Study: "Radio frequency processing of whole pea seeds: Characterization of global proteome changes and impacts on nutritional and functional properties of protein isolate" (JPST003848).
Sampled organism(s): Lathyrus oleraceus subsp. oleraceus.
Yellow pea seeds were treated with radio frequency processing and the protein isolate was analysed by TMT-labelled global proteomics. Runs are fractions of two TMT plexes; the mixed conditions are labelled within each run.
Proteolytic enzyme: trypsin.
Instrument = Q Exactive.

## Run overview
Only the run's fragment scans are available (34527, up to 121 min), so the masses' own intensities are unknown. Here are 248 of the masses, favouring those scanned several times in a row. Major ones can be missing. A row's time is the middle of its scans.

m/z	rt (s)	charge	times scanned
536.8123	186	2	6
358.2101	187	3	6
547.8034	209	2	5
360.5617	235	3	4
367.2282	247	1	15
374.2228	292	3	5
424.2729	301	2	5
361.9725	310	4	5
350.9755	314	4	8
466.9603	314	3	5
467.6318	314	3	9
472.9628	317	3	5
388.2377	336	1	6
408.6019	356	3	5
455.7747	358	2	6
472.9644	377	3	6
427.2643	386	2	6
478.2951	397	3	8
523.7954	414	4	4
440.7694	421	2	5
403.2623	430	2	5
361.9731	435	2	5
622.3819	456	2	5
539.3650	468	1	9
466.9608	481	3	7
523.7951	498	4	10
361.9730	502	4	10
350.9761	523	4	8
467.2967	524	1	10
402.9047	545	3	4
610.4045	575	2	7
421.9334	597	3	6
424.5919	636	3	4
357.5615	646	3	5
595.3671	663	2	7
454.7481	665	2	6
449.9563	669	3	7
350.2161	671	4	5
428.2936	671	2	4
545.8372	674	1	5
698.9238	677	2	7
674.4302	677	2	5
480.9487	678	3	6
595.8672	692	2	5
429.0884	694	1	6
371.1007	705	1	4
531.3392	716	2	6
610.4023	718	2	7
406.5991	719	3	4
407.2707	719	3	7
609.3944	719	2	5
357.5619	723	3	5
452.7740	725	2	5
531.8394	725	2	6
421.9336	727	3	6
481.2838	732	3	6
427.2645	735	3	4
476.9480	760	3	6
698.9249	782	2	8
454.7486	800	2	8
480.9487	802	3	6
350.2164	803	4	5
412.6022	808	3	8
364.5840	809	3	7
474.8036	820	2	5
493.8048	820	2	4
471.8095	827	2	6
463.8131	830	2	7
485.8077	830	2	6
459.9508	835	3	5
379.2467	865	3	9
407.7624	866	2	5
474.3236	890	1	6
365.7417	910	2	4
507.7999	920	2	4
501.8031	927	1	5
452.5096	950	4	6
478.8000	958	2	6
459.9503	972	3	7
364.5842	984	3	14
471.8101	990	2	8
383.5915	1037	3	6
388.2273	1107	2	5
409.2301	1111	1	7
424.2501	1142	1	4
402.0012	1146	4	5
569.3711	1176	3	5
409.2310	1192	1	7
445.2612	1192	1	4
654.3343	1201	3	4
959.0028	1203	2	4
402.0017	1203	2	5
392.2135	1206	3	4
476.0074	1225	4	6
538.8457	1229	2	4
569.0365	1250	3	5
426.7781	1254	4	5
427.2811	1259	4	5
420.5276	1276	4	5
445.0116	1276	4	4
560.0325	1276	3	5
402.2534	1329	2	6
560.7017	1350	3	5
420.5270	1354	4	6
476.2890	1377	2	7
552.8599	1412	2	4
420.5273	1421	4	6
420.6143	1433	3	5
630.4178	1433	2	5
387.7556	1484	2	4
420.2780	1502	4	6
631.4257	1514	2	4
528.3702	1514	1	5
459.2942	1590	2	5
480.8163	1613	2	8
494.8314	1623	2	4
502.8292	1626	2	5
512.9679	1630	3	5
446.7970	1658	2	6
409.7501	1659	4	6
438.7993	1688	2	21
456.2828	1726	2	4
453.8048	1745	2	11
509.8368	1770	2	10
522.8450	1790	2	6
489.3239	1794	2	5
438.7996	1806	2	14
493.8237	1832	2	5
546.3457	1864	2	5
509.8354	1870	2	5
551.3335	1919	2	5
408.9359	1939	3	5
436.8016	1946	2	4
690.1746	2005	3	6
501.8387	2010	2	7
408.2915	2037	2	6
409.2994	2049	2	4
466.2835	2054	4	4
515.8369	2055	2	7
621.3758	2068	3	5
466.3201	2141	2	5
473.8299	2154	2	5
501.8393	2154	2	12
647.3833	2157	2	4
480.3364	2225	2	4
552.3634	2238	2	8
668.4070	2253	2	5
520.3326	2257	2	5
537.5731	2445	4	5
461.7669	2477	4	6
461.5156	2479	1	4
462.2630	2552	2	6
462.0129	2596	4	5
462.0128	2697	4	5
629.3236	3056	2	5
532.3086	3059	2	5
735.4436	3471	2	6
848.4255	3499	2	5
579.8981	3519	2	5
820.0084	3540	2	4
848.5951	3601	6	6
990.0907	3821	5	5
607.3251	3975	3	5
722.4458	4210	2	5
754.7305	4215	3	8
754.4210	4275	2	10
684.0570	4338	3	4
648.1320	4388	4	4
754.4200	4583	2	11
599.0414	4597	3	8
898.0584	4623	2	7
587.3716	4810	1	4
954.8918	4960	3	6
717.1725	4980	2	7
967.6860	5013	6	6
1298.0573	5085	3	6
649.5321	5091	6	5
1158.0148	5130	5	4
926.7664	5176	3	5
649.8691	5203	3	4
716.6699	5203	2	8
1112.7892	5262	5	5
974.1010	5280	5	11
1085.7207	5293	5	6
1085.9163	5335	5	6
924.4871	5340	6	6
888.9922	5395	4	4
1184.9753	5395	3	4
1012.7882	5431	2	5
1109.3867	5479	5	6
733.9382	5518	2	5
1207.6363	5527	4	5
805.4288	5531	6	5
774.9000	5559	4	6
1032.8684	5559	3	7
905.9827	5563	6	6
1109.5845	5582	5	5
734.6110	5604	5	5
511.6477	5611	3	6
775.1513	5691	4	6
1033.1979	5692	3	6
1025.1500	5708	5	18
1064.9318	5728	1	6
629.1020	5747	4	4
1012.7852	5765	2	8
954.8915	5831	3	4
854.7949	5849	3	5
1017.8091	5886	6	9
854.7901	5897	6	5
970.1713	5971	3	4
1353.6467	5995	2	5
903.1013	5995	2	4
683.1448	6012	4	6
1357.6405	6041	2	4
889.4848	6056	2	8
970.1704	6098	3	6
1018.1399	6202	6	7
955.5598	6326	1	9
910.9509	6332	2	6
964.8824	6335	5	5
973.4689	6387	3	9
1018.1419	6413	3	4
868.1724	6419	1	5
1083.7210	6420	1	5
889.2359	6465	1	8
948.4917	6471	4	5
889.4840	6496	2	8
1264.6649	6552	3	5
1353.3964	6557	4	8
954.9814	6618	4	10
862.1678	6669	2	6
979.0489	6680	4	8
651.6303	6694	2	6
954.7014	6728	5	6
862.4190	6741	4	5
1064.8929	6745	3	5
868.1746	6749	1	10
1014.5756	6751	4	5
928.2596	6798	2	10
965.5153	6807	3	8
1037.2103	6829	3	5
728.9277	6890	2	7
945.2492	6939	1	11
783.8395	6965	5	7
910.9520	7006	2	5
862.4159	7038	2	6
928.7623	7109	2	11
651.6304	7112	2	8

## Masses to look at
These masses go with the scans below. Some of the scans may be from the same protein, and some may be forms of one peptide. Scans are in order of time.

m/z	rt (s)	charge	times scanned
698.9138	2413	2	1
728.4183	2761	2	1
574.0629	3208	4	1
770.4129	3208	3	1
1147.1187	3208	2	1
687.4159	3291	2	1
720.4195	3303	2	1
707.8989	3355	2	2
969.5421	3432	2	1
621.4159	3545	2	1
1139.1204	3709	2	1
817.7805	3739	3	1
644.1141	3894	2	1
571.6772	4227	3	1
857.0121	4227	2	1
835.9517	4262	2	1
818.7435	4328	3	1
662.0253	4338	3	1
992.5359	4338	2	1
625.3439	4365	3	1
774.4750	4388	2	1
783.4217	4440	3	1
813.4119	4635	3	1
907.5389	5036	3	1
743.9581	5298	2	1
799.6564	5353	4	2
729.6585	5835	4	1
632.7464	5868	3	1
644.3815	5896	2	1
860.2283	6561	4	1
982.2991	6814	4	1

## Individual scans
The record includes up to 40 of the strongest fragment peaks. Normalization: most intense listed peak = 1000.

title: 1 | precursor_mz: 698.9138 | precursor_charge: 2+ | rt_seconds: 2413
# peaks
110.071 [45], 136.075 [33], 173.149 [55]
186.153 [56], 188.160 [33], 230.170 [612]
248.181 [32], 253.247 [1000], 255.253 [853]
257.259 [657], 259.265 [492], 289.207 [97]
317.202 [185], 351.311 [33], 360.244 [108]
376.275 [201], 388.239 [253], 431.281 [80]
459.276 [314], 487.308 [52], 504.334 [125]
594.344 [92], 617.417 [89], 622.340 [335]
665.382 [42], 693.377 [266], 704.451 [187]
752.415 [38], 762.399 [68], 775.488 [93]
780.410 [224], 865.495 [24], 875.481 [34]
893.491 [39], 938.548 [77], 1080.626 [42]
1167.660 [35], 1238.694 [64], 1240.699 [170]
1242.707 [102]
Call: [TMT6plex]-SAAYASLQK[TMT6plex]
How sure: 99%
Source protein: Hsp70-Hsp90 organizing protein 2 (KIW84_025240, A0A9D4YIN8)
Interpreted peaks: immonium Y (136.075), whole tag (230.170), a1 (289.207), b1 (317.202), a2 (360.244), y1 (376.275), b2 (388.239), a3 (431.281), b3 (459.276), y2-NH3 (487.308), y2 (504.334), a4 (594.344), y3 (617.417), b4 (622.340), a5 (665.382), b5 (693.377), y4 (704.451), a6 (752.415), b6-H2O (762.399), y5 (775.488), b6 (780.410), a7 (865.495), b7-H2O (875.481), b7 (893.491), y6 (938.548), y8 (1080.626)

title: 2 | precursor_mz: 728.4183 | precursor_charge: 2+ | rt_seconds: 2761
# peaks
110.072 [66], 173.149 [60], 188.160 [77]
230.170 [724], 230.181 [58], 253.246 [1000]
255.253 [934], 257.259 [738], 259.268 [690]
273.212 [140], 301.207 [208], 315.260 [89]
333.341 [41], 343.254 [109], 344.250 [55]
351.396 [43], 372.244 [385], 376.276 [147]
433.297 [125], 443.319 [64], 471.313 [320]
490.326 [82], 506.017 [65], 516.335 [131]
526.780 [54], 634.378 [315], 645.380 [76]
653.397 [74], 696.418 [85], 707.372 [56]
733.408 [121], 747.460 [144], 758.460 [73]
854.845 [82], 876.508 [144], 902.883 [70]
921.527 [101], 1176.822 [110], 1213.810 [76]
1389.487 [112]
Call: [TMT6plex]-AAVYLEM[Oxidation]GK[TMT6plex]
How sure: 99%
Source protein: Hsp70-Hsp90 organizing protein 2 (KIW84_025240, A0A9D4YIN8)
Interpreted peaks: whole tag (230.170), a1 (273.212), b1 (301.207), a2 (344.250), b2 (372.244), y1 (376.276), y2 (433.297), a3 (443.319), b3 (471.313), y3-CH4SO (516.335), b4 (634.378), y4-CH4SO (645.380), p-CH4SO^2 (696.418), b5 (747.460), y5-CH4SO (758.460), b6 (876.508), y6-CH4SO (921.527)

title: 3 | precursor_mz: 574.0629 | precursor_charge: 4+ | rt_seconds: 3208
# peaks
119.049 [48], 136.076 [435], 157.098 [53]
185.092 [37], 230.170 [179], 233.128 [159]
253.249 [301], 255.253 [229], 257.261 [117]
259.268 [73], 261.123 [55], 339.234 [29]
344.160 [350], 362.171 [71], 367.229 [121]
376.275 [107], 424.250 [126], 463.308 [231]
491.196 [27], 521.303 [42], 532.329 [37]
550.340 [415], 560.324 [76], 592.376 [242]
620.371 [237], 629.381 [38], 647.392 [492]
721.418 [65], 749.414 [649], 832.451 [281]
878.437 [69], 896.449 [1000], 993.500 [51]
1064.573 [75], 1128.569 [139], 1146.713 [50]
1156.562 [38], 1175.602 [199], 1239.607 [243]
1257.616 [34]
Call: [TMT6plex]-HGPVEM[Oxidation]PYTLLYPSSK[TMT6plex]
How sure: 99%
Source protein: Seed linoleate 9S-lipoxygenase-3 (LOX1.3, P09918)
Interpreted peaks: immonium Y (136.076), int PS-CO (157.098), int PS (185.092), whole tag (230.170), int PY-CO (233.128), int PY (261.123), a1 (339.234), int PYT-H2O (344.160), int PYT (362.171), b1 (367.229), y1 (376.275), b2 (424.250), y2 (463.308), b3 (521.303), y3-H2O (532.329), y3 (550.340), a4 (592.376), b4 (620.371), y4-H2O (629.381), y4 (647.392), a5 (721.418), b5 (749.414), b6-CH4SO (832.451), b6-H2O (878.437), b6 (896.449), b7 (993.500), a8 (1128.569), b8 (1156.562), b9-H2O (1239.607), b9 (1257.616)

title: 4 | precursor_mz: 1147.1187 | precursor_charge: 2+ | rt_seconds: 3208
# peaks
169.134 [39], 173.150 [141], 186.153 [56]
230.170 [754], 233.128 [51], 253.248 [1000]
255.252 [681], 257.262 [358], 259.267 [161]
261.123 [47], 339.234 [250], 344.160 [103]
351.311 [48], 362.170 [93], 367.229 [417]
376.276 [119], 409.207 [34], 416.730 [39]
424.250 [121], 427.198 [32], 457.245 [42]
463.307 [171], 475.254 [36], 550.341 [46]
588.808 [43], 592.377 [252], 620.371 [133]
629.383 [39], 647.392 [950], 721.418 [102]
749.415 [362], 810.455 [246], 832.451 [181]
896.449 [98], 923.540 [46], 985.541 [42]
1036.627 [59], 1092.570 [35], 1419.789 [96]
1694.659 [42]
Same neutral mass as scan 3, in a different charge state and at about the same time. The peaks in common include scan 3's b2, b4, b5, b6, y1, y2, y3 and y4.
Call: [TMT6plex]-HGPVEM[Oxidation]PYTLLYPSSK[TMT6plex]
How sure: 99%
Source protein: Seed linoleate 9S-lipoxygenase-3 (LOX1.3, P09918)
Interpreted peaks: whole tag (230.170), int PY-CO (233.128), int PY (261.123), a1 (339.234), int PYT-H2O (344.160), int PYT (362.170), b1 (367.229), y1 (376.276), b2 (424.250), y2 (463.307), int PYTL (475.254), y3 (550.341), a4 (592.377), b4 (620.371), y4-H2O (629.383), y4 (647.392), a5 (721.418), b5 (749.415), y5 (810.455), b6-CH4SO (832.451), b6 (896.449), y6 (923.540), y7 (1036.627), b8-CH4SO (1092.570), b11-CH4SO (1419.789)

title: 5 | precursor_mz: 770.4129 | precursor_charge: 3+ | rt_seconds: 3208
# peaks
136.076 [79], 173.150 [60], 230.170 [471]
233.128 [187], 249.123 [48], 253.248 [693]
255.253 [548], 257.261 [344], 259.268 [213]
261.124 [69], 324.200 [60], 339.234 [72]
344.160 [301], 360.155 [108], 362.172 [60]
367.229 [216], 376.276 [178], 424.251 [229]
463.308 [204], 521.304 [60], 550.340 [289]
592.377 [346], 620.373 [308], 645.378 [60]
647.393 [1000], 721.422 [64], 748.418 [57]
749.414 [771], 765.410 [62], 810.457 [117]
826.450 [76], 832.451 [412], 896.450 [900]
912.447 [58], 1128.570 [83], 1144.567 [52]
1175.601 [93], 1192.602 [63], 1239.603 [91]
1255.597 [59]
Relative to scan 4, this peptide measures about 15.99 Da heavier. The peaks in common include that scan's b2, b4, b5, y1, y2, y3, y4 and y5. Shifted by that mass: that scan's b6 to 912.447.
Call: [TMT6plex]-HGPVEM[Dioxidation]PYTLLYPSSK[TMT6plex]
How sure: 90%
Source protein: Seed linoleate 9S-lipoxygenase-3 (LOX1.3, P09918)
Interpreted peaks: immonium Y (136.076), whole tag (230.170), int PY-CO (233.128), int PY (261.124), y4^2 (324.200), a1 (339.234), int PYT-H2O (344.160), int PYT (362.172), b1 (367.229), y1 (376.276), b2 (424.251), y2 (463.308), b3 (521.304), y3 (550.340), a4 (592.377), b4 (620.373), y4 (647.393), a5 (721.422), b5 (749.414), y5 (810.457), b6 (912.447), b9-H2O (1255.597)

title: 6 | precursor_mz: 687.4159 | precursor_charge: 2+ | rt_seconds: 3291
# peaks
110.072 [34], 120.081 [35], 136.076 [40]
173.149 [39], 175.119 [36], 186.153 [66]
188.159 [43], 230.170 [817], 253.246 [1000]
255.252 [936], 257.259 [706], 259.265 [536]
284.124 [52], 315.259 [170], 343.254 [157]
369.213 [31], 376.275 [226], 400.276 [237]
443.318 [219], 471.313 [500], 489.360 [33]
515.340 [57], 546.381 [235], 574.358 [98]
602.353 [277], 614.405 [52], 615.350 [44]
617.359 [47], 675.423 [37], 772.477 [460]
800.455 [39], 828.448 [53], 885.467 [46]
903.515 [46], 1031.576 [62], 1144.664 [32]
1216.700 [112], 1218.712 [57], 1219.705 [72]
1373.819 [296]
Call: [TMT6plex]-LGAMPEGLK[TMT6plex]
How sure: 99%
Source protein: Hsp70-Hsp90 organizing protein 2 (KIW84_025240, A0A9D4YIN8)
Interpreted peaks: whole tag (230.170), int PEG (284.124), a1 (315.259), b1 (343.254), y1 (376.275), b2 (400.276), a3 (443.318), b3 (471.313), y2 (489.360), y3 (546.381), a4 (574.358), b4 (602.353), y4 (675.423), y5 (772.477), a6 (800.455), b6 (828.448), b7 (885.467), y6 (903.515), y8 (1031.576), p (1373.819)

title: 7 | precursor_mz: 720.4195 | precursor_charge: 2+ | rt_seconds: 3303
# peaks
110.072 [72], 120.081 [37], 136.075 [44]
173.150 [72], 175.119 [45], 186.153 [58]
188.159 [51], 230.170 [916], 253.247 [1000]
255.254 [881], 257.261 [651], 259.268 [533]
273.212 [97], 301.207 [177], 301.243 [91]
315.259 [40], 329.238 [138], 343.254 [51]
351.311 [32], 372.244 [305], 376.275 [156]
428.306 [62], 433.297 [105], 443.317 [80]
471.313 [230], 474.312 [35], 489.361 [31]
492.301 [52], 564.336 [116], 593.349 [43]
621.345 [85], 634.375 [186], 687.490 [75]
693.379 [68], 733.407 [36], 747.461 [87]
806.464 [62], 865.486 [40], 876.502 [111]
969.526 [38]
Relative to scan 2, this peptide measures about 16.00 Da lighter. The peaks in common include scan 2's b1, b2, b3, b4, b5, b6, y1 and y2.
Call: [TMT6plex]-AAVYLEMGK[TMT6plex]
How sure: 99%
Source protein: Hsp70-Hsp90 organizing protein 2 (KIW84_025240, A0A9D4YIN8)
Interpreted peaks: immonium Y (136.075), whole tag (230.170), a1 (273.212), b1 (301.207), b2 (372.244), y1 (376.275), y2 (433.297), a3 (443.317), b3 (471.313), y3 (564.336), b4 (634.375), y4 (693.379), b5 (747.461), y5 (806.464), b6 (876.502), y6 (969.526)

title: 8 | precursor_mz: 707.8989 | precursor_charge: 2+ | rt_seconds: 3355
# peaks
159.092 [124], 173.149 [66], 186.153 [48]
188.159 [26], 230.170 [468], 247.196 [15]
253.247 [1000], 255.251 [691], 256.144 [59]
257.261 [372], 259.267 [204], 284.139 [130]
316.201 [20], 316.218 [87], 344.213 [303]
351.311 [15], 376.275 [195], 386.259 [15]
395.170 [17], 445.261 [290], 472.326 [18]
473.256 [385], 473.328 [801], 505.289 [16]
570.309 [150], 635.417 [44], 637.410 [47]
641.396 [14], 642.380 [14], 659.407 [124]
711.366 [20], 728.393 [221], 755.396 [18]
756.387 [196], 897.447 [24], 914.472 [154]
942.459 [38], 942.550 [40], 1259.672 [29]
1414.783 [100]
Call: [TMT6plex]-NEPWWPK[TMT6plex]
How sure: 99%
Source protein: Seed linoleate 9S-lipoxygenase-3 (LOX1.3, P09918)
Interpreted peaks: immonium W (159.092), whole tag (230.170), int PW-CO (256.144), int PW (284.139), a1 (316.218), b1 (344.213), y1 (376.275), a2 (445.261), b2 (473.256), y2 (473.328), b3 (570.309), y3-H2O (641.396), y3-NH3 (642.380), y3 (659.407), a4 (728.393), b4 (756.387), a5 (914.472), b5 (942.459), p (1414.783)

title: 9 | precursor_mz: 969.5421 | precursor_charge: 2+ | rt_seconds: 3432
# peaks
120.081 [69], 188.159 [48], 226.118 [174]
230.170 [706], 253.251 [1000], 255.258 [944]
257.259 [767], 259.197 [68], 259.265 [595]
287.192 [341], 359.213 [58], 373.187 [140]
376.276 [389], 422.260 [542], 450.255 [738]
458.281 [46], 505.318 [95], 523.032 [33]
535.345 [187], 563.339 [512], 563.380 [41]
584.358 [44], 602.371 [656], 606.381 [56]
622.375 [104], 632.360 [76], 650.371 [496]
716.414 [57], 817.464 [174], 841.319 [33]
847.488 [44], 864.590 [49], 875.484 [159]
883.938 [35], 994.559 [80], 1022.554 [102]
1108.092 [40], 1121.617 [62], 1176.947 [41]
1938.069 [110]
Call: [TMT6plex]-GYISPQFVTNPEK[TMT6plex]
How sure: 99%
Source protein: RuBisCO large subunit-binding protein subunit alpha, chloroplastic (P08926)
Interpreted peaks: immonium F (120.081), int PQ (226.118), whole tag (230.170), a1 (259.197), b1 (287.192), int PQF (373.187), y1 (376.276), a2 (422.260), b2 (450.255), y2 (505.318), a3 (535.345), b3 (563.339), y3-H2O (584.358), y3 (602.371), a4 (622.375), b4-H2O (632.360), b4 (650.371), y4 (716.414), y5 (817.464), a6 (847.488), b6 (875.484), a7 (994.559), b7 (1022.554), b8 (1121.617), p (1938.069)

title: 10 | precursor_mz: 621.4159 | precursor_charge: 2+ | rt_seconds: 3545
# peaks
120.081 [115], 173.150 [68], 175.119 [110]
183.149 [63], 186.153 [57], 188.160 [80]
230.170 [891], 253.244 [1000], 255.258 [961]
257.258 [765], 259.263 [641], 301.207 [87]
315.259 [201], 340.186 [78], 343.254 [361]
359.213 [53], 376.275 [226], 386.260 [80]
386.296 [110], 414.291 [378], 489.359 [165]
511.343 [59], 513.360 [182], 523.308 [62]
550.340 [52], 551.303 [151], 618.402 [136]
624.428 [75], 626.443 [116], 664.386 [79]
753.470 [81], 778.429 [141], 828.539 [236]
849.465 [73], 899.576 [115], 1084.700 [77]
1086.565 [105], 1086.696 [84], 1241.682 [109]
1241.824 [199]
Call: [TMT6plex]-LAPIELK[TMT6plex]
How sure: 99%
Source protein: Eukaryotic translation initiation factor 3 30 kDa subunit (KIW84_013395, A0A9D5BJY4)
Interpreted peaks: whole tag (230.170), a1 (315.259), int PIE (340.186), b1 (343.254), y1 (376.275), a2 (386.296), b2 (414.291), y2 (489.359), b3 (511.343), y3 (618.402), b4 (624.428), b5 (753.470), y5 (828.539), y6 (899.576), p (1241.824)

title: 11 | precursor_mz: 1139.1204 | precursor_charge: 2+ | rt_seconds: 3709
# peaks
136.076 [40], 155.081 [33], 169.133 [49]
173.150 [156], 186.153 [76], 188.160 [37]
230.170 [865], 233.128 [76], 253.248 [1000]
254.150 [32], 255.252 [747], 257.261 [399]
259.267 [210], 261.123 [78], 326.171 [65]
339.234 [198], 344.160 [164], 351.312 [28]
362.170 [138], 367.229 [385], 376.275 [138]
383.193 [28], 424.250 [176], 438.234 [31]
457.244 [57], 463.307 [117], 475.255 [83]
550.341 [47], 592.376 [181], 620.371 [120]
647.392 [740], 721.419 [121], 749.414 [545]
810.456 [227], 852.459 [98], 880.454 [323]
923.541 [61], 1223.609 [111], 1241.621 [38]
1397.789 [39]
Relative to scan 3, this peptide measures about 16.00 Da lighter. Shared peaks include scan 3's b1, b2, b4, b5, y1, y2, y3 and y4. Moved by the same mass: scan 3's b6 to 880.454, b9 to 1241.621.
Call: [TMT6plex]-HGPVEMPYTLLYPSSK[TMT6plex]
How sure: 99%
Source protein: Seed linoleate 9S-lipoxygenase-3 (LOX1.3, P09918)
Interpreted peaks: immonium Y (136.076), int GP (155.081), whole tag (230.170), int PY-CO (233.128), int GPV (254.150), int PY (261.123), int PVE (326.171), a1 (339.234), int PYT-H2O (344.160), int PYT (362.170), b1 (367.229), y1 (376.275), int GPVE (383.193), b2 (424.250), y2 (463.307), int PYTL (475.255), y3 (550.341), a4 (592.376), b4 (620.371), y4 (647.392), a5 (721.419), b5 (749.414), y5 (810.456), a6 (852.459), b6 (880.454), y6 (923.541), b9-H2O (1223.609), b9 (1241.621), y10 (1397.789)

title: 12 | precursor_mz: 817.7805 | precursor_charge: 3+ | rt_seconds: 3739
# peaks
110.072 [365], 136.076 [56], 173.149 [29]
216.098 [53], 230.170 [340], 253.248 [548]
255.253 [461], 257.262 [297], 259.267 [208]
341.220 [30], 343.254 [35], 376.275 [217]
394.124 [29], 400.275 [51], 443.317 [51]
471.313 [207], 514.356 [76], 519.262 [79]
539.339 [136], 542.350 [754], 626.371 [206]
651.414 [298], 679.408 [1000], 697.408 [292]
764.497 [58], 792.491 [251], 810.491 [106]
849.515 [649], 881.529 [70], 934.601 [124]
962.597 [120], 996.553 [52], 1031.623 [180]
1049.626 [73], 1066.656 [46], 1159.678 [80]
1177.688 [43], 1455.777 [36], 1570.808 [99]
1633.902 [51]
Call: [TMT6plex]-LGAAHLGLSQYDDAIASYK[TMT6plex]
How sure: 99%
Source protein: Hsp70-Hsp90 organizing protein 2 (KIW84_025240, A0A9D4YIN8)
Interpreted peaks: immonium H (110.072), immonium Y (136.076), int SQ (216.098), whole tag (230.170), b1 (343.254), y1 (376.275), int YDD (394.124), b2 (400.275), a3 (443.317), b3 (471.313), a4 (514.356), y2 (539.339), b4 (542.350), y3 (626.371), a5 (651.414), b5 (679.408), y4 (697.408), a6 (764.497), b6 (792.491), y5 (810.491), b7 (849.515), y6 (881.529), a8 (934.601), b8 (962.597), y7 (996.553), b9-H2O (1031.623), b9 (1049.626), b10-H2O (1159.678), b10 (1177.688), b12 (1455.777), b13 (1570.808)

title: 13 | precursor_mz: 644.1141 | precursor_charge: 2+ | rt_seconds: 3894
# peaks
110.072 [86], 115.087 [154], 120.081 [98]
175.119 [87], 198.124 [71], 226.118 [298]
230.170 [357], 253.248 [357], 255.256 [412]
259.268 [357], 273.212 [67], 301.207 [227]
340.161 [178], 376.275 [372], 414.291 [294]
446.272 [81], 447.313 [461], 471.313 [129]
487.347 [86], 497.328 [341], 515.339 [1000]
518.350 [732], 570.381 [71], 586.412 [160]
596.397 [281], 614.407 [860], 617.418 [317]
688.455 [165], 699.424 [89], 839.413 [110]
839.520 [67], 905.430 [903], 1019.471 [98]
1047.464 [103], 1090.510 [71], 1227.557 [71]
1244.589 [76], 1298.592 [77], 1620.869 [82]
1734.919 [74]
Call: no confident match

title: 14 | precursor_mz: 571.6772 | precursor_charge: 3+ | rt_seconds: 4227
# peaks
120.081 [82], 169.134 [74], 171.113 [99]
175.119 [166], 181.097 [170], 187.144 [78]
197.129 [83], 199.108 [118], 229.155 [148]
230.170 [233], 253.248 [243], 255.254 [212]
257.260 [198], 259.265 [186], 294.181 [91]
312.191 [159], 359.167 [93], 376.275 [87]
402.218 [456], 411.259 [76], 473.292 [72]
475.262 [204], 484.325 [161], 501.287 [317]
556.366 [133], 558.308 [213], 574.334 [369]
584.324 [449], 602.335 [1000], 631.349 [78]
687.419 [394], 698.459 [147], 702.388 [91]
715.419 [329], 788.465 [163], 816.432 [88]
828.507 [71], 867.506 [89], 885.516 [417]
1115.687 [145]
Call: [TMT6plex]-GDVTILPTLVVNSR
How sure: 99%
Source protein: Vacuolar-sorting receptor 1 (KIW84_065788, A0A9D4WDZ6)
Interpreted peaks: int PT-CO (171.113), y1 (175.119), int PT-H2O (181.097), int PT (199.108), whole tag (230.170), int LPT-H2O (294.181), int LPT (312.191), y3-NH3 (359.167), b2 (402.218), int PTLV (411.259), a3 (473.292), y4 (475.262), b3 (501.287), y5 (574.334), b4-H2O (584.324), b4 (602.335), y6 (687.419), b5 (715.419), y7 (788.465), b6 (828.507), y8-H2O (867.506), y8 (885.516)

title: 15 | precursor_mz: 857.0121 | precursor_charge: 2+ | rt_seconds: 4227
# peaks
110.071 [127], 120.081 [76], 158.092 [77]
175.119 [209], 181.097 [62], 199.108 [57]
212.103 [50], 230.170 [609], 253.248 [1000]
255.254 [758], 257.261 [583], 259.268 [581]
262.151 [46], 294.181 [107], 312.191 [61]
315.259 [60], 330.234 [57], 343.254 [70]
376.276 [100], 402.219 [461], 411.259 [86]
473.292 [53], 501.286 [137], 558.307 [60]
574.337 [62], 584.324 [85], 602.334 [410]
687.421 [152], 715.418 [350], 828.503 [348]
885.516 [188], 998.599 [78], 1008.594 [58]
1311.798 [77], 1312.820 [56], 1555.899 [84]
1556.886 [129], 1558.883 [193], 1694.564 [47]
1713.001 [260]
The same neutral mass as scan 14, at another charge and at about the same time. The peaks in common include that scan's b2, b3, b4, b5, b6, y1, y6 and y8.
Call: [TMT6plex]-GDVTILPTLVVNSR
How sure: 99%
Source protein: Vacuolar-sorting receptor 1 (KIW84_065788, A0A9D4WDZ6)
Interpreted peaks: y1-NH3 (158.092), y1 (175.119), whole tag (230.170), y2 (262.151), int LPT-H2O (294.181), int LPT (312.191), b2 (402.219), int PTLV (411.259), a3 (473.292), b3 (501.286), a4 (574.337), b4-H2O (584.324), b4 (602.334), y6 (687.421), b5 (715.418), b6 (828.503), y8 (885.516), y9 (998.599), b8-H2O (1008.594), y12 (1311.798), p (1713.001)

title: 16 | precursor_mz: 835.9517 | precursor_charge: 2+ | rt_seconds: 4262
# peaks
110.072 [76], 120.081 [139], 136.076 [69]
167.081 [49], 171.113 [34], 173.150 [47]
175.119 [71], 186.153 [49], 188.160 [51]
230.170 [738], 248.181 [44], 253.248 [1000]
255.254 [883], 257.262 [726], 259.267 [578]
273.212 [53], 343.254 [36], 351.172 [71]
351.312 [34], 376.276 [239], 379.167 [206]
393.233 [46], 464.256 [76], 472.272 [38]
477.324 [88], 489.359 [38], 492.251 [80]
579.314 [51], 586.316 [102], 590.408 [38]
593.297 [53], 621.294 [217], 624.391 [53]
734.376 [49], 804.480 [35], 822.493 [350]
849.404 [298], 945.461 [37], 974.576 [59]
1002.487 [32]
Call: [+229.1629]-C[+45.9877]IELDPTFTK[+229.1629]
How sure: 90%
Source protein: Hsp70-Hsp90 organizing protein 2 (KIW84_025240, A0A9D4YIN8)
Interpreted peaks: immonium F (120.081), whole tag (230.170), a1 (351.172), y1 (376.276), b1 (379.167), a2 (464.256), y2 (477.324), b2 (492.251), a3 (593.297), b3 (621.294), y3 (624.391), b4 (734.376), y5-H2O (804.480), y5 (822.493), b5 (849.404)

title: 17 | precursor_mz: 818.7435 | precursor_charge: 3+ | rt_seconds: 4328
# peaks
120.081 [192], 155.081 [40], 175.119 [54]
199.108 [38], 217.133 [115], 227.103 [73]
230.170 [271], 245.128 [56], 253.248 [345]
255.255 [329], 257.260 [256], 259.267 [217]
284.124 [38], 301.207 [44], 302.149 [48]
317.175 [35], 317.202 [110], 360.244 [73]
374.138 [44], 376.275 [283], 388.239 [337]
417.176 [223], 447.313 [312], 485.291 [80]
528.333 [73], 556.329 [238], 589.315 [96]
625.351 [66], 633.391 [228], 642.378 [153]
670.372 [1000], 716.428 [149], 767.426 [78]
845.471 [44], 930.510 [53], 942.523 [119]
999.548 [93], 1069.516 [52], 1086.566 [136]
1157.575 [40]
Call: [TMT6plex]-SAPANPFGDAFSGPEM[Oxidation]WAK[TMT6plex]
How sure: 99%
Source protein: Hsp70-Hsp90 organizing protein 2 (KIW84_025240, A0A9D4YIN8)
Interpreted peaks: immonium F (120.081), int GP (155.081), int PE-CO (199.108), int PF-CO (217.133), int PE (227.103), whole tag (230.170), int PF (245.128), int GPE (284.124), int PFG (302.149), b1 (317.202), a2 (360.244), int PEM[Oxidation] (374.138), y1 (376.275), b2 (388.239), int PFGD (417.176), y2 (447.313), b3 (485.291), a4 (528.333), b4 (556.329), y3 (633.391), a5 (642.378), b5 (670.372), y4-CH4SO (716.428), b6 (767.426), y5-CH4SO (845.471), y6-CH4SO (942.523), y7-CH4SO (999.548), y18^2 (1069.516), b10 (1157.575)

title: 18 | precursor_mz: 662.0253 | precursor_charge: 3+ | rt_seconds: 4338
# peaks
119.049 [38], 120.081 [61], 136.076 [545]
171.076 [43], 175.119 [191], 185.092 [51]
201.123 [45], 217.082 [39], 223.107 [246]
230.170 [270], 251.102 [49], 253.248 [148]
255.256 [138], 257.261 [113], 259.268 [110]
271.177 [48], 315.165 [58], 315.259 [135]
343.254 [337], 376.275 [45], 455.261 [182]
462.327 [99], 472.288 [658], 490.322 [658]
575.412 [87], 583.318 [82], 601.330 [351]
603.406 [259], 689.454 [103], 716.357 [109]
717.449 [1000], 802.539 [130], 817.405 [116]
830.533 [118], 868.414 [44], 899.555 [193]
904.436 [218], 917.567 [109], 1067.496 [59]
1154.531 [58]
Call: [TMT6plex]-LFIGGISYSTDEPSLR
How sure: 99%
Source protein: RRM domain-containing protein (KIW84_041568, A0A9D4XA74)
Interpreted peaks: immonium F (120.081), immonium Y (136.076), y1 (175.119), int PS (185.092), int IS (201.123), int TD (217.082), int SY-CO (223.107), whole tag (230.170), int SY (251.102), y2-NH3 (271.177), int GGIS (315.165), a1 (315.259), b1 (343.254), y4-NH3 (455.261), a2 (462.327), y4 (472.288), b2 (490.322), a3 (575.412), y5-H2O (583.318), y5 (601.330), b3 (603.406), a5 (689.454), y6 (716.357), b5 (717.449), a6 (802.539), y7 (817.405), b6 (830.533), b7-H2O (899.555), y8 (904.436), b7 (917.567), y9 (1067.496), y10 (1154.531)

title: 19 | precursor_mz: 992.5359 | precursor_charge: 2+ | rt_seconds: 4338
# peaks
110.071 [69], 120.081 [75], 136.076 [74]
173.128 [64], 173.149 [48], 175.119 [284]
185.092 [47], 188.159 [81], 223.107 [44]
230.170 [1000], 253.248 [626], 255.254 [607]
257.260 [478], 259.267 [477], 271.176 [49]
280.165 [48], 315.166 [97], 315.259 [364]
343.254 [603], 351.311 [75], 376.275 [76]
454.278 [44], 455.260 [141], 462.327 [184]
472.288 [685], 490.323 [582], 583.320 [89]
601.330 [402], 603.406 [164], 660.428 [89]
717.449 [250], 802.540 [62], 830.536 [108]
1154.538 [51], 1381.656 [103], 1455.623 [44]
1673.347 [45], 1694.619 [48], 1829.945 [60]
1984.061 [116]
The same neutral mass as scan 18, in a different charge state and at about the same time. Recurring here: scan 18's b2, b3, b5, b6, y1, y4, y5 and y10.
Call: [TMT6plex]-LFIGGISYSTDEPSLR
How sure: 99%
Source protein: RRM domain-containing protein (KIW84_041568, A0A9D4XA74)
Interpreted peaks: immonium F (120.081), immonium Y (136.076), y1 (175.119), int PS (185.092), whole tag (230.170), y2-NH3 (271.176), int GGIS (315.166), a1 (315.259), b1 (343.254), y4-H2O (454.278), y4-NH3 (455.260), a2 (462.327), y4 (472.288), b2 (490.323), y5-H2O (583.320), y5 (601.330), b3 (603.406), b4 (660.428), b5 (717.449), a6 (802.540), b6 (830.536), y10 (1154.538), y13 (1381.656), p (1984.061)

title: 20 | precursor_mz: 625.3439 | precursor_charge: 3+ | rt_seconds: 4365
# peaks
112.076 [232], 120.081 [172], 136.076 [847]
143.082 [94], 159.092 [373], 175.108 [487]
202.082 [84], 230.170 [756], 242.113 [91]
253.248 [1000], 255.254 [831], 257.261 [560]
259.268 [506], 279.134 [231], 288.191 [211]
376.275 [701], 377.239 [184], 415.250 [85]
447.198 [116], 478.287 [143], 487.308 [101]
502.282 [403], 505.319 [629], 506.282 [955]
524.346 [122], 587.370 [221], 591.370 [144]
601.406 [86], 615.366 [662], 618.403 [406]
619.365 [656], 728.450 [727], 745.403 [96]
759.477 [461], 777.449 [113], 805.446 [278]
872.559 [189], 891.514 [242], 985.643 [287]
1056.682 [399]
Call: [TMT6plex]-FEIWSNSYLEK[TMT6plex]
How sure: 99%
Source protein: acylaminoacyl-peptidase (KIW84_063256, A0A9D5A9E3)
Interpreted peaks: immonium F (120.081), immonium Y (136.076), immonium W (159.092), whole tag (230.170), y1 (376.275), b1 (377.239), a2 (478.287), y2-H2O (487.308), y2 (505.319), b2 (506.282), a3 (591.370), y3 (618.403), b3 (619.365), a4 (777.449), b4 (805.446)

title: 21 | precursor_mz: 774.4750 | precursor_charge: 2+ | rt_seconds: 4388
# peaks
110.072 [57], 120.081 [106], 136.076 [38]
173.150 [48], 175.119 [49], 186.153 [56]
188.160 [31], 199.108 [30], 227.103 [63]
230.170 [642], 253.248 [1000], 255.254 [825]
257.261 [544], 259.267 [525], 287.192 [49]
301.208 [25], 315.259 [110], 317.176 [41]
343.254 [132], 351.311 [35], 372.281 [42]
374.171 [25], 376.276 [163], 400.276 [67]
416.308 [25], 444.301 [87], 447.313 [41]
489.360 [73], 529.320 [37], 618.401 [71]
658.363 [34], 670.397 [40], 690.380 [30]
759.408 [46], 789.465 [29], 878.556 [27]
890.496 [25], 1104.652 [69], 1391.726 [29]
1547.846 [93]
Call: [TMT6plex]-LTPEFLELK[TMT6plex]
How sure: 99%
Source protein: Band 7 domain-containing protein (KIW84_073447, A0A9D4VQ17)
Interpreted peaks: immonium F (120.081), whole tag (230.170), a1 (315.259), b1 (343.254), y1 (376.276), a2 (416.308), b2 (444.301), y2 (489.360), y3 (618.401), b4 (670.397), y5 (878.556), y7 (1104.652)

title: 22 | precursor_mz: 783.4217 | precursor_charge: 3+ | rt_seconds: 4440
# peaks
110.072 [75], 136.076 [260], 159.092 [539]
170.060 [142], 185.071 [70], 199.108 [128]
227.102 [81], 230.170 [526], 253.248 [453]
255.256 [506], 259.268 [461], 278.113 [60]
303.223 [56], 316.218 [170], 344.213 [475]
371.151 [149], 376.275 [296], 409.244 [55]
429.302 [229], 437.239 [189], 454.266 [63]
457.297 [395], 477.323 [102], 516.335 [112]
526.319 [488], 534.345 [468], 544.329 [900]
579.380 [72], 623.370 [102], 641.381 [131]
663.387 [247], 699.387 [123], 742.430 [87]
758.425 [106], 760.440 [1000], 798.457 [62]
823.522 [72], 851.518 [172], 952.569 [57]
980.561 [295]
Call: none found

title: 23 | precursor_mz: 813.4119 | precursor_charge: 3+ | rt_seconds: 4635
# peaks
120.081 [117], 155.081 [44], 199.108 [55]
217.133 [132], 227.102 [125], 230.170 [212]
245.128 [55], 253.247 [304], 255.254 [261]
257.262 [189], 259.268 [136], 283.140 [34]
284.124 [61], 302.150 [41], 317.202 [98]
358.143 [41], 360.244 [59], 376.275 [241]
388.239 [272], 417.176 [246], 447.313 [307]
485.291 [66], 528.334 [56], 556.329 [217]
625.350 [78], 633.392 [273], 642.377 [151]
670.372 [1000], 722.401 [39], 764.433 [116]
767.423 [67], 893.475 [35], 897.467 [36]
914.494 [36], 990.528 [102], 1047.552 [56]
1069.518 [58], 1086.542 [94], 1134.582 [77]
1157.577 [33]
Compared with scan 17, this peptide measures about 15.99 Da lighter. Recurring here: that scan's b3, b4, b5, b6, b10, y1, y2 and y3.
Call: [TMT6plex]-SAPANPFGDAFSGPEMWAK[TMT6plex]
How sure: 99%
Source protein: Hsp70-Hsp90 organizing protein 2 (KIW84_025240, A0A9D4YIN8)
Interpreted peaks: immonium F (120.081), int GP (155.081), int PE-CO (199.108), int PF-CO (217.133), int PE (227.102), whole tag (230.170), int PF (245.128), int PAN (283.140), int GPE (284.124), int PFG (302.150), b1 (317.202), int PEM (358.143), a2 (360.244), y1 (376.275), b2 (388.239), int PFGD (417.176), y2 (447.313), b3 (485.291), a4 (528.334), b4 (556.329), y3 (633.392), a5 (642.377), b5 (670.372), y4 (764.433), b6 (767.423), y5 (893.475), b7-NH3 (897.467), b7 (914.494), y6 (990.528), y7 (1047.552), b9-NH3 (1069.518), b9 (1086.542), y8 (1134.582), b10 (1157.577)

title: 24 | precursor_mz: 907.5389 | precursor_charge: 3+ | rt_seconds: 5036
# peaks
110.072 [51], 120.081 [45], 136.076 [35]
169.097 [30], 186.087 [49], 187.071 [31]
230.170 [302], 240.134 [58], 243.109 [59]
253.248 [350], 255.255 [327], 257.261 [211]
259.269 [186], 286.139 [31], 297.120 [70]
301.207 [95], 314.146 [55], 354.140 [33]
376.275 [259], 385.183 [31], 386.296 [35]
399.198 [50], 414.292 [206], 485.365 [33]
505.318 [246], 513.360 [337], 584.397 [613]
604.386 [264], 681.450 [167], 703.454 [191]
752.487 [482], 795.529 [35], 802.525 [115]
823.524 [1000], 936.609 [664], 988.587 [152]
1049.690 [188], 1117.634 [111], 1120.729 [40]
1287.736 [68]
Call: [TMT6plex]-ALVAPAALIAQNAGIEGEVVVEK[TMT6plex]
How sure: 99%
Source protein: RuBisCO large subunit-binding protein subunit alpha, chloroplastic (P08926)
Interpreted peaks: int AP (169.097), int NA (186.087), int EG (187.071), whole tag (230.170), int APA (240.134), int QN (243.109), int GEV (286.139), b1 (301.207), int AQN (314.146), y1 (376.275), int AQNA (385.183), a2 (386.296), b2 (414.292), a3 (485.365), y2 (505.318), b3 (513.360), b4 (584.397), y3 (604.386), b5 (681.450), y4 (703.454), b6 (752.487), a7 (795.529), y5 (802.525), b7 (823.524), b8 (936.609), y7 (988.587), b9 (1049.690), y8 (1117.634), b10 (1120.729), y10 (1287.736)

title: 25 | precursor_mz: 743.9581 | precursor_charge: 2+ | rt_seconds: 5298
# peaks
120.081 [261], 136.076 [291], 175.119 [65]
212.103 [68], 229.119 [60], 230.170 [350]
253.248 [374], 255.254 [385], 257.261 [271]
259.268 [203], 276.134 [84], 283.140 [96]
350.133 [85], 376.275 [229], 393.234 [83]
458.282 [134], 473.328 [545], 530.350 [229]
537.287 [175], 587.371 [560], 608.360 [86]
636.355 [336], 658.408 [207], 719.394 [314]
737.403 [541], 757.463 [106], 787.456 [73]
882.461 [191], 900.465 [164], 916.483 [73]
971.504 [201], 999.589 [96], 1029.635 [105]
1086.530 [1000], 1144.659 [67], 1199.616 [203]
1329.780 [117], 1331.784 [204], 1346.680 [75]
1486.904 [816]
Call: [TMT6plex]-IDLSVIEILSR
How sure: 90%
Source protein: Seed linoleate 9S-lipoxygenase-3 (LOX1.3, P09918) (or a close relative)
Interpreted peaks: y1 (175.119), whole tag (230.170), b2 (458.282), b4 (658.408), b5 (757.463), b7 (999.589), y9 (1029.635), y10 (1144.659), p (1486.904)

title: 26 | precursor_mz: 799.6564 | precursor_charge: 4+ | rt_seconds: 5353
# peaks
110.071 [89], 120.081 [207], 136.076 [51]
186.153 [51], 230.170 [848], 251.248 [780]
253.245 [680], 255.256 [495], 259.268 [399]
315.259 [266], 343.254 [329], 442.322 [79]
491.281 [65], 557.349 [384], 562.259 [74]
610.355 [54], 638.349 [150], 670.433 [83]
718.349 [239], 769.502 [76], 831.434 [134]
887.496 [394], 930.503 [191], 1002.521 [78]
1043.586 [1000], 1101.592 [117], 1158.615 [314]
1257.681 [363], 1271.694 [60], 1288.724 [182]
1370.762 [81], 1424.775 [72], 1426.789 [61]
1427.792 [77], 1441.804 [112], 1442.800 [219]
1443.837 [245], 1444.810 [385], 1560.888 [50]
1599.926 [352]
Call: [TMT6plex]-LIASSPNDFTEMVNMGMRLEGGVREGR
How sure: 20%
Runners-up: [TMT6plex]-GFGFITFNSVEEASSAIQALDGQDLHGR - 10%
Another sequence also explains some of the peaks.
Interpreted peaks for the leading candidate: immonium F (120.081), whole tag (230.170), a1 (315.259), b1 (343.254), b10-H2O (1257.681)

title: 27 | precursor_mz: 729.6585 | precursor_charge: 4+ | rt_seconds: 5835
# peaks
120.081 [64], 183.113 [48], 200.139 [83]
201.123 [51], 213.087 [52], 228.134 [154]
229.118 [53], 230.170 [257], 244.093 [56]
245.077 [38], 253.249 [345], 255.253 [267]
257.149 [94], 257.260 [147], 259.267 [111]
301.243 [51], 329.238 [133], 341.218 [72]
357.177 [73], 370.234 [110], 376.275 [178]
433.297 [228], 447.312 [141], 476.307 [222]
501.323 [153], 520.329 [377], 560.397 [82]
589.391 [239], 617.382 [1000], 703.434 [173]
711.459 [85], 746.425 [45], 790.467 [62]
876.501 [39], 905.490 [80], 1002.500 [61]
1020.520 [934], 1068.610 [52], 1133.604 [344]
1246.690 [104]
Call: [TMT6plex]-VFLNSDDLLLNLQDLNLEPSGK[TMT6plex]
How sure: 99%
Source protein: Prohibitin (KIW84_073807, A0A9D4VPM9)
Interpreted peaks: immonium F (120.081), int LN-CO (200.139), int DL-CO (201.123), int LN (228.134), int DL (229.118), whole tag (230.170), int QD (244.093), a1 (301.243), b1 (329.238), int LLN (341.218), int LQD (357.177), y1 (376.275), y2 (433.297), b2 (476.307), y3 (520.329), b3 (589.391), y4 (617.382), b4 (703.434), y5 (746.425), b5 (790.467), b6 (905.490), b7-H2O (1002.500), b7 (1020.520), b8 (1133.604), b9 (1246.690)

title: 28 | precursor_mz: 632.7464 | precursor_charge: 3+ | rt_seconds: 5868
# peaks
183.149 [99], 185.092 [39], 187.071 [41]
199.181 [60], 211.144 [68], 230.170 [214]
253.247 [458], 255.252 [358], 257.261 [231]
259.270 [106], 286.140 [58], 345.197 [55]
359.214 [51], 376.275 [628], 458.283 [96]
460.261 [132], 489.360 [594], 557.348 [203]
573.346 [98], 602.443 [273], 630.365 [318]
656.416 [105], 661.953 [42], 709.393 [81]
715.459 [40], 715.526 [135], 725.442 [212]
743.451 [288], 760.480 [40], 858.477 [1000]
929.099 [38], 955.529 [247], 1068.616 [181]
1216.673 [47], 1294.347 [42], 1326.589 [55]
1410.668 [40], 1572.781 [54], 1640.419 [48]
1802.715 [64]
Call: [TMT6plex]-ETIGLDPLILILK[TMT6plex]
How sure: 99%
Source protein: Golgin candidate 6 (KIW84_011357, A0A9D5BEQ3)
Interpreted peaks: int PL-CO (183.149), int PL (211.144), whole tag (230.170), int GLD (286.140), b1 (359.214), y1 (376.275), b2 (460.261), y2 (489.360), b3 (573.346), y3 (602.443), b4 (630.365), a5 (715.459), y4 (715.526), b5-H2O (725.442), b5 (743.451), b6 (858.477), b7 (955.529), b8 (1068.616)

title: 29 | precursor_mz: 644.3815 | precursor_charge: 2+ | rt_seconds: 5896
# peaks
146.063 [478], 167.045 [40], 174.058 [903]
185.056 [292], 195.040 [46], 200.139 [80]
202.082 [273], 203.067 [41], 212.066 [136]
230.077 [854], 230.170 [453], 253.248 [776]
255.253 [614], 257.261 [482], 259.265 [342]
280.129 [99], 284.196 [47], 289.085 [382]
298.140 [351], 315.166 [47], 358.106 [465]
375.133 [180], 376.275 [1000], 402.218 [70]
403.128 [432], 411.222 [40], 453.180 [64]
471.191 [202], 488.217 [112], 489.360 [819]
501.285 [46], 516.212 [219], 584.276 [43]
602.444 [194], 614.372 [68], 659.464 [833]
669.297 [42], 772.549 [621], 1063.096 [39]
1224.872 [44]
Call: [Acetyl]-MDNILGLLK[TMT6plex]
How sure: 99%
Source protein: Protein C2-DOMAIN ABA-RELATED 9 (KIW84_061236, A0A9D4W1V2)
Interpreted peaks: a1 (146.063), b1 (174.058), int DN-CO (202.082), int DN (230.077), whole tag (230.170), int ILG (284.196), b2 (289.085), a3 (375.133), y1 (376.275), b3 (403.128), a4 (488.217), y2 (489.360), b4 (516.212), y3 (602.444), y4 (659.464), b6-NH3 (669.297), y5 (772.549)

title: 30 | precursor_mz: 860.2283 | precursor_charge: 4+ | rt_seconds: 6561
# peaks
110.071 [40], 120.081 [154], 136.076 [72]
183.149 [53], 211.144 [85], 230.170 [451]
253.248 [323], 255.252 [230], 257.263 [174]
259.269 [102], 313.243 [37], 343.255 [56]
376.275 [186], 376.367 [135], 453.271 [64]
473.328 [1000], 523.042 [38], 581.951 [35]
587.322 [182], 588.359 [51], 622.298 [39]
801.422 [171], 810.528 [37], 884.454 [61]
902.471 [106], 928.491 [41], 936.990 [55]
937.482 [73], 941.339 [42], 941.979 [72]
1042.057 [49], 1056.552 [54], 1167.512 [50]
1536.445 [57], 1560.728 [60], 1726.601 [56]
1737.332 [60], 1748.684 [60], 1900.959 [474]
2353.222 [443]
Call: [TMT6plex]-IEDVDTFEDYSK[TMT6plex]PLLELLASLDPK[TMT6plex]
How sure: 90%
Source protein: (S)-hydroxynitrile lyase (KIW84_024824, A0A9D4YMG6)
Interpreted peaks: immonium F (120.081), immonium Y (136.076), int PL-CO (183.149), int PL (211.144), whole tag (230.170), b1 (343.255), y1 (376.275), int PLLE (453.271), y2 (473.328), b3 (587.322), y3 (588.359), b5 (801.422), b6-H2O (884.454), b6 (902.471), b12-H2O^2 (941.979), b12 (1900.959), b16 (2353.222)

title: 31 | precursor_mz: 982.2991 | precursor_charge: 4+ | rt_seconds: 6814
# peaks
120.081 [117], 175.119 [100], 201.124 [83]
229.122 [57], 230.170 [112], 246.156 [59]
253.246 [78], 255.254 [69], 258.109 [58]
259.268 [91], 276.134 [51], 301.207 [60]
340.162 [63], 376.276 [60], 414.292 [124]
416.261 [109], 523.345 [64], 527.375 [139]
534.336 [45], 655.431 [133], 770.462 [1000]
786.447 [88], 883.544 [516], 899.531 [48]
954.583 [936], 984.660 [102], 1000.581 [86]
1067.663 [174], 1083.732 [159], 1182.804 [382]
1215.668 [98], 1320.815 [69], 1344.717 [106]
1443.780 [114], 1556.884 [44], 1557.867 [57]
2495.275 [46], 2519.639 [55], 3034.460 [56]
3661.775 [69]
Call: [TMT6plex]-ALLQDIAILTGAEFQASDLGLLVENTTIEQLGLAR
How sure: 99%
Source protein: RuBisCO large subunit-binding protein subunit alpha, chloroplastic (P08926)
Interpreted peaks: immonium F (120.081), y1 (175.119), whole tag (230.170), y2 (246.156), int EQ (258.109), int FQ (276.134), b1 (301.207), b2 (414.292), y4 (416.261), b3 (527.375), b4 (655.431), b5 (770.462), y7 (786.447), b6 (883.544), y8 (899.531), b7 (954.583), y9 (1000.581), b8 (1067.663), y11 (1215.668), b11-H2O (1320.815), y12 (1344.717), y13 (1443.780)

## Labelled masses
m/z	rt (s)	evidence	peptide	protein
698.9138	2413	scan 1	[TMT6plex]-SAAYASLQK[TMT6plex]	Hsp70-Hsp90 organizing protein 2 (A0A9D4YIN8)
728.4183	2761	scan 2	[TMT6plex]-AAVYLEM[Oxidation]GK[TMT6plex]	Hsp70-Hsp90 organizing protein 2 (A0A9D4YIN8)
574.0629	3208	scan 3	[TMT6plex]-HGPVEM[Oxidation]PYTLLYPSSK[TMT6plex]	LOX1.3
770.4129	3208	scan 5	[TMT6plex]-HGPVEM[Dioxidation]PYTLLYPSSK[TMT6plex]	LOX1.3
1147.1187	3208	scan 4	[TMT6plex]-HGPVEM[Oxidation]PYTLLYPSSK[TMT6plex]	LOX1.3
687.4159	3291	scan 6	[TMT6plex]-LGAMPEGLK[TMT6plex]	Hsp70-Hsp90 organizing protein 2 (A0A9D4YIN8)
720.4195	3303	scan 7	[TMT6plex]-AAVYLEMGK[TMT6plex]	Hsp70-Hsp90 organizing protein 2 (A0A9D4YIN8)
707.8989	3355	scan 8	[TMT6plex]-NEPWWPK[TMT6plex]	LOX1.3
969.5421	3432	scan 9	[TMT6plex]-GYISPQFVTNPEK[TMT6plex]	RuBisCO large subunit-binding protein subunit alpha, chloroplastic (P08926)
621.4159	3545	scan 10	[TMT6plex]-LAPIELK[TMT6plex]	Eukaryotic translation initiation factor 3 30 kDa subunit (A0A9D5BJY4)
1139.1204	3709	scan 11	[TMT6plex]-HGPVEMPYTLLYPSSK[TMT6plex]	LOX1.3
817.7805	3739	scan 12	[TMT6plex]-LGAAHLGLSQYDDAIASYK[TMT6plex]	Hsp70-Hsp90 organizing protein 2 (A0A9D4YIN8)
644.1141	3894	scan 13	unassigned	-
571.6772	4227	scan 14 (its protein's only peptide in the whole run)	[TMT6plex]-GDVTILPTLVVNSR	Vacuolar-sorting receptor 1 (A0A9D4WDZ6) (rests on one peptide)
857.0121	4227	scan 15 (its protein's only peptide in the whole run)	[TMT6plex]-GDVTILPTLVVNSR	Vacuolar-sorting receptor 1 (A0A9D4WDZ6) (rests on one peptide)
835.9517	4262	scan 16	[+229.1629]-C[+45.9877]IELDPTFTK[+229.1629]	Hsp70-Hsp90 organizing protein 2 (A0A9D4YIN8)
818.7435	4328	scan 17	[TMT6plex]-SAPANPFGDAFSGPEM[Oxidation]WAK[TMT6plex]	Hsp70-Hsp90 organizing protein 2 (A0A9D4YIN8)
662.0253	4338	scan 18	[TMT6plex]-LFIGGISYSTDEPSLR	RRM domain-containing protein (A0A9D4XA74)
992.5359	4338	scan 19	[TMT6plex]-LFIGGISYSTDEPSLR	RRM domain-containing protein (A0A9D4XA74)
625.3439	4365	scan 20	[TMT6plex]-FEIWSNSYLEK[TMT6plex]	acylaminoacyl-peptidase (A0A9D5A9E3)
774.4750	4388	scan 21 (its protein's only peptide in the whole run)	[TMT6plex]-LTPEFLELK[TMT6plex]	Band 7 domain-containing protein (A0A9D4VQ17) (rests on one peptide)
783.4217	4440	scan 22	unassigned	-
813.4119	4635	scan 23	[TMT6plex]-SAPANPFGDAFSGPEMWAK[TMT6plex]	Hsp70-Hsp90 organizing protein 2 (A0A9D4YIN8)
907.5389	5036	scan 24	[TMT6plex]-ALVAPAALIAQNAGIEGEVVVEK[TMT6plex]	RuBisCO large subunit-binding protein subunit alpha, chloroplastic (P08926)
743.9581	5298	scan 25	[TMT6plex]-IDLSVIEILSR	LOX1.3 (or a close relative)
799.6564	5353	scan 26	[TMT6plex]-LIASSPNDFTEMVNMGMRLEGGVREGR (only a guess)	-
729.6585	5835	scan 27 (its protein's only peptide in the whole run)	[TMT6plex]-VFLNSDDLLLNLQDLNLEPSGK[TMT6plex]	Prohibitin (A0A9D4VPM9) (rests on one peptide)
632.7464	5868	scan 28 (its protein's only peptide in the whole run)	[TMT6plex]-ETIGLDPLILILK[TMT6plex]	Golgin candidate 6 (A0A9D5BEQ3) (rests on one peptide)
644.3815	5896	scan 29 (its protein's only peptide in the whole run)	[Acetyl]-MDNILGLLK[TMT6plex]	Protein C2-DOMAIN ABA-RELATED 9 (A0A9D4W1V2) (rests on one peptide)
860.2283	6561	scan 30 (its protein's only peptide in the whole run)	[TMT6plex]-IEDVDTFEDYSK[TMT6plex]PLLELLASLDPK[TMT6plex]	(S)-hydroxynitrile lyase (A0A9D4YMG6) (rests on one peptide)
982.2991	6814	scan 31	[TMT6plex]-ALLQDIAILTGAEFQASDLGLLVENTTIEQLGLAR	RuBisCO large subunit-binding protein subunit alpha, chloroplastic (P08926)

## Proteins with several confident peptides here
- Scans 1, 2, 6, 7, 12, 16, 17 and 23: 6 peptides of Hsp70-Hsp90 organizing protein 2 (KIW84_025240, A0A9D4YIN8). These scans cover residues 43-51, 76-94, 126-144, 293-301, 438-446 and 451-460 of its 580 residues.
- Scans 3, 4, 5, 8, 11 and 25: 3 peptides of Seed linoleate 9S-lipoxygenase-3 (LOX1.3, P09918). These scans cover residues 685-691, 769-779 and 832-847 of its 861 residues. 1 of the peptides could also come from a close relative.
- Scans 9, 24 and 31: 3 peptides of RuBisCO large subunit-binding protein subunit alpha, chloroplastic (P08926). These scans cover residues 243-255, 332-366 and 493-515 of its 587 residues.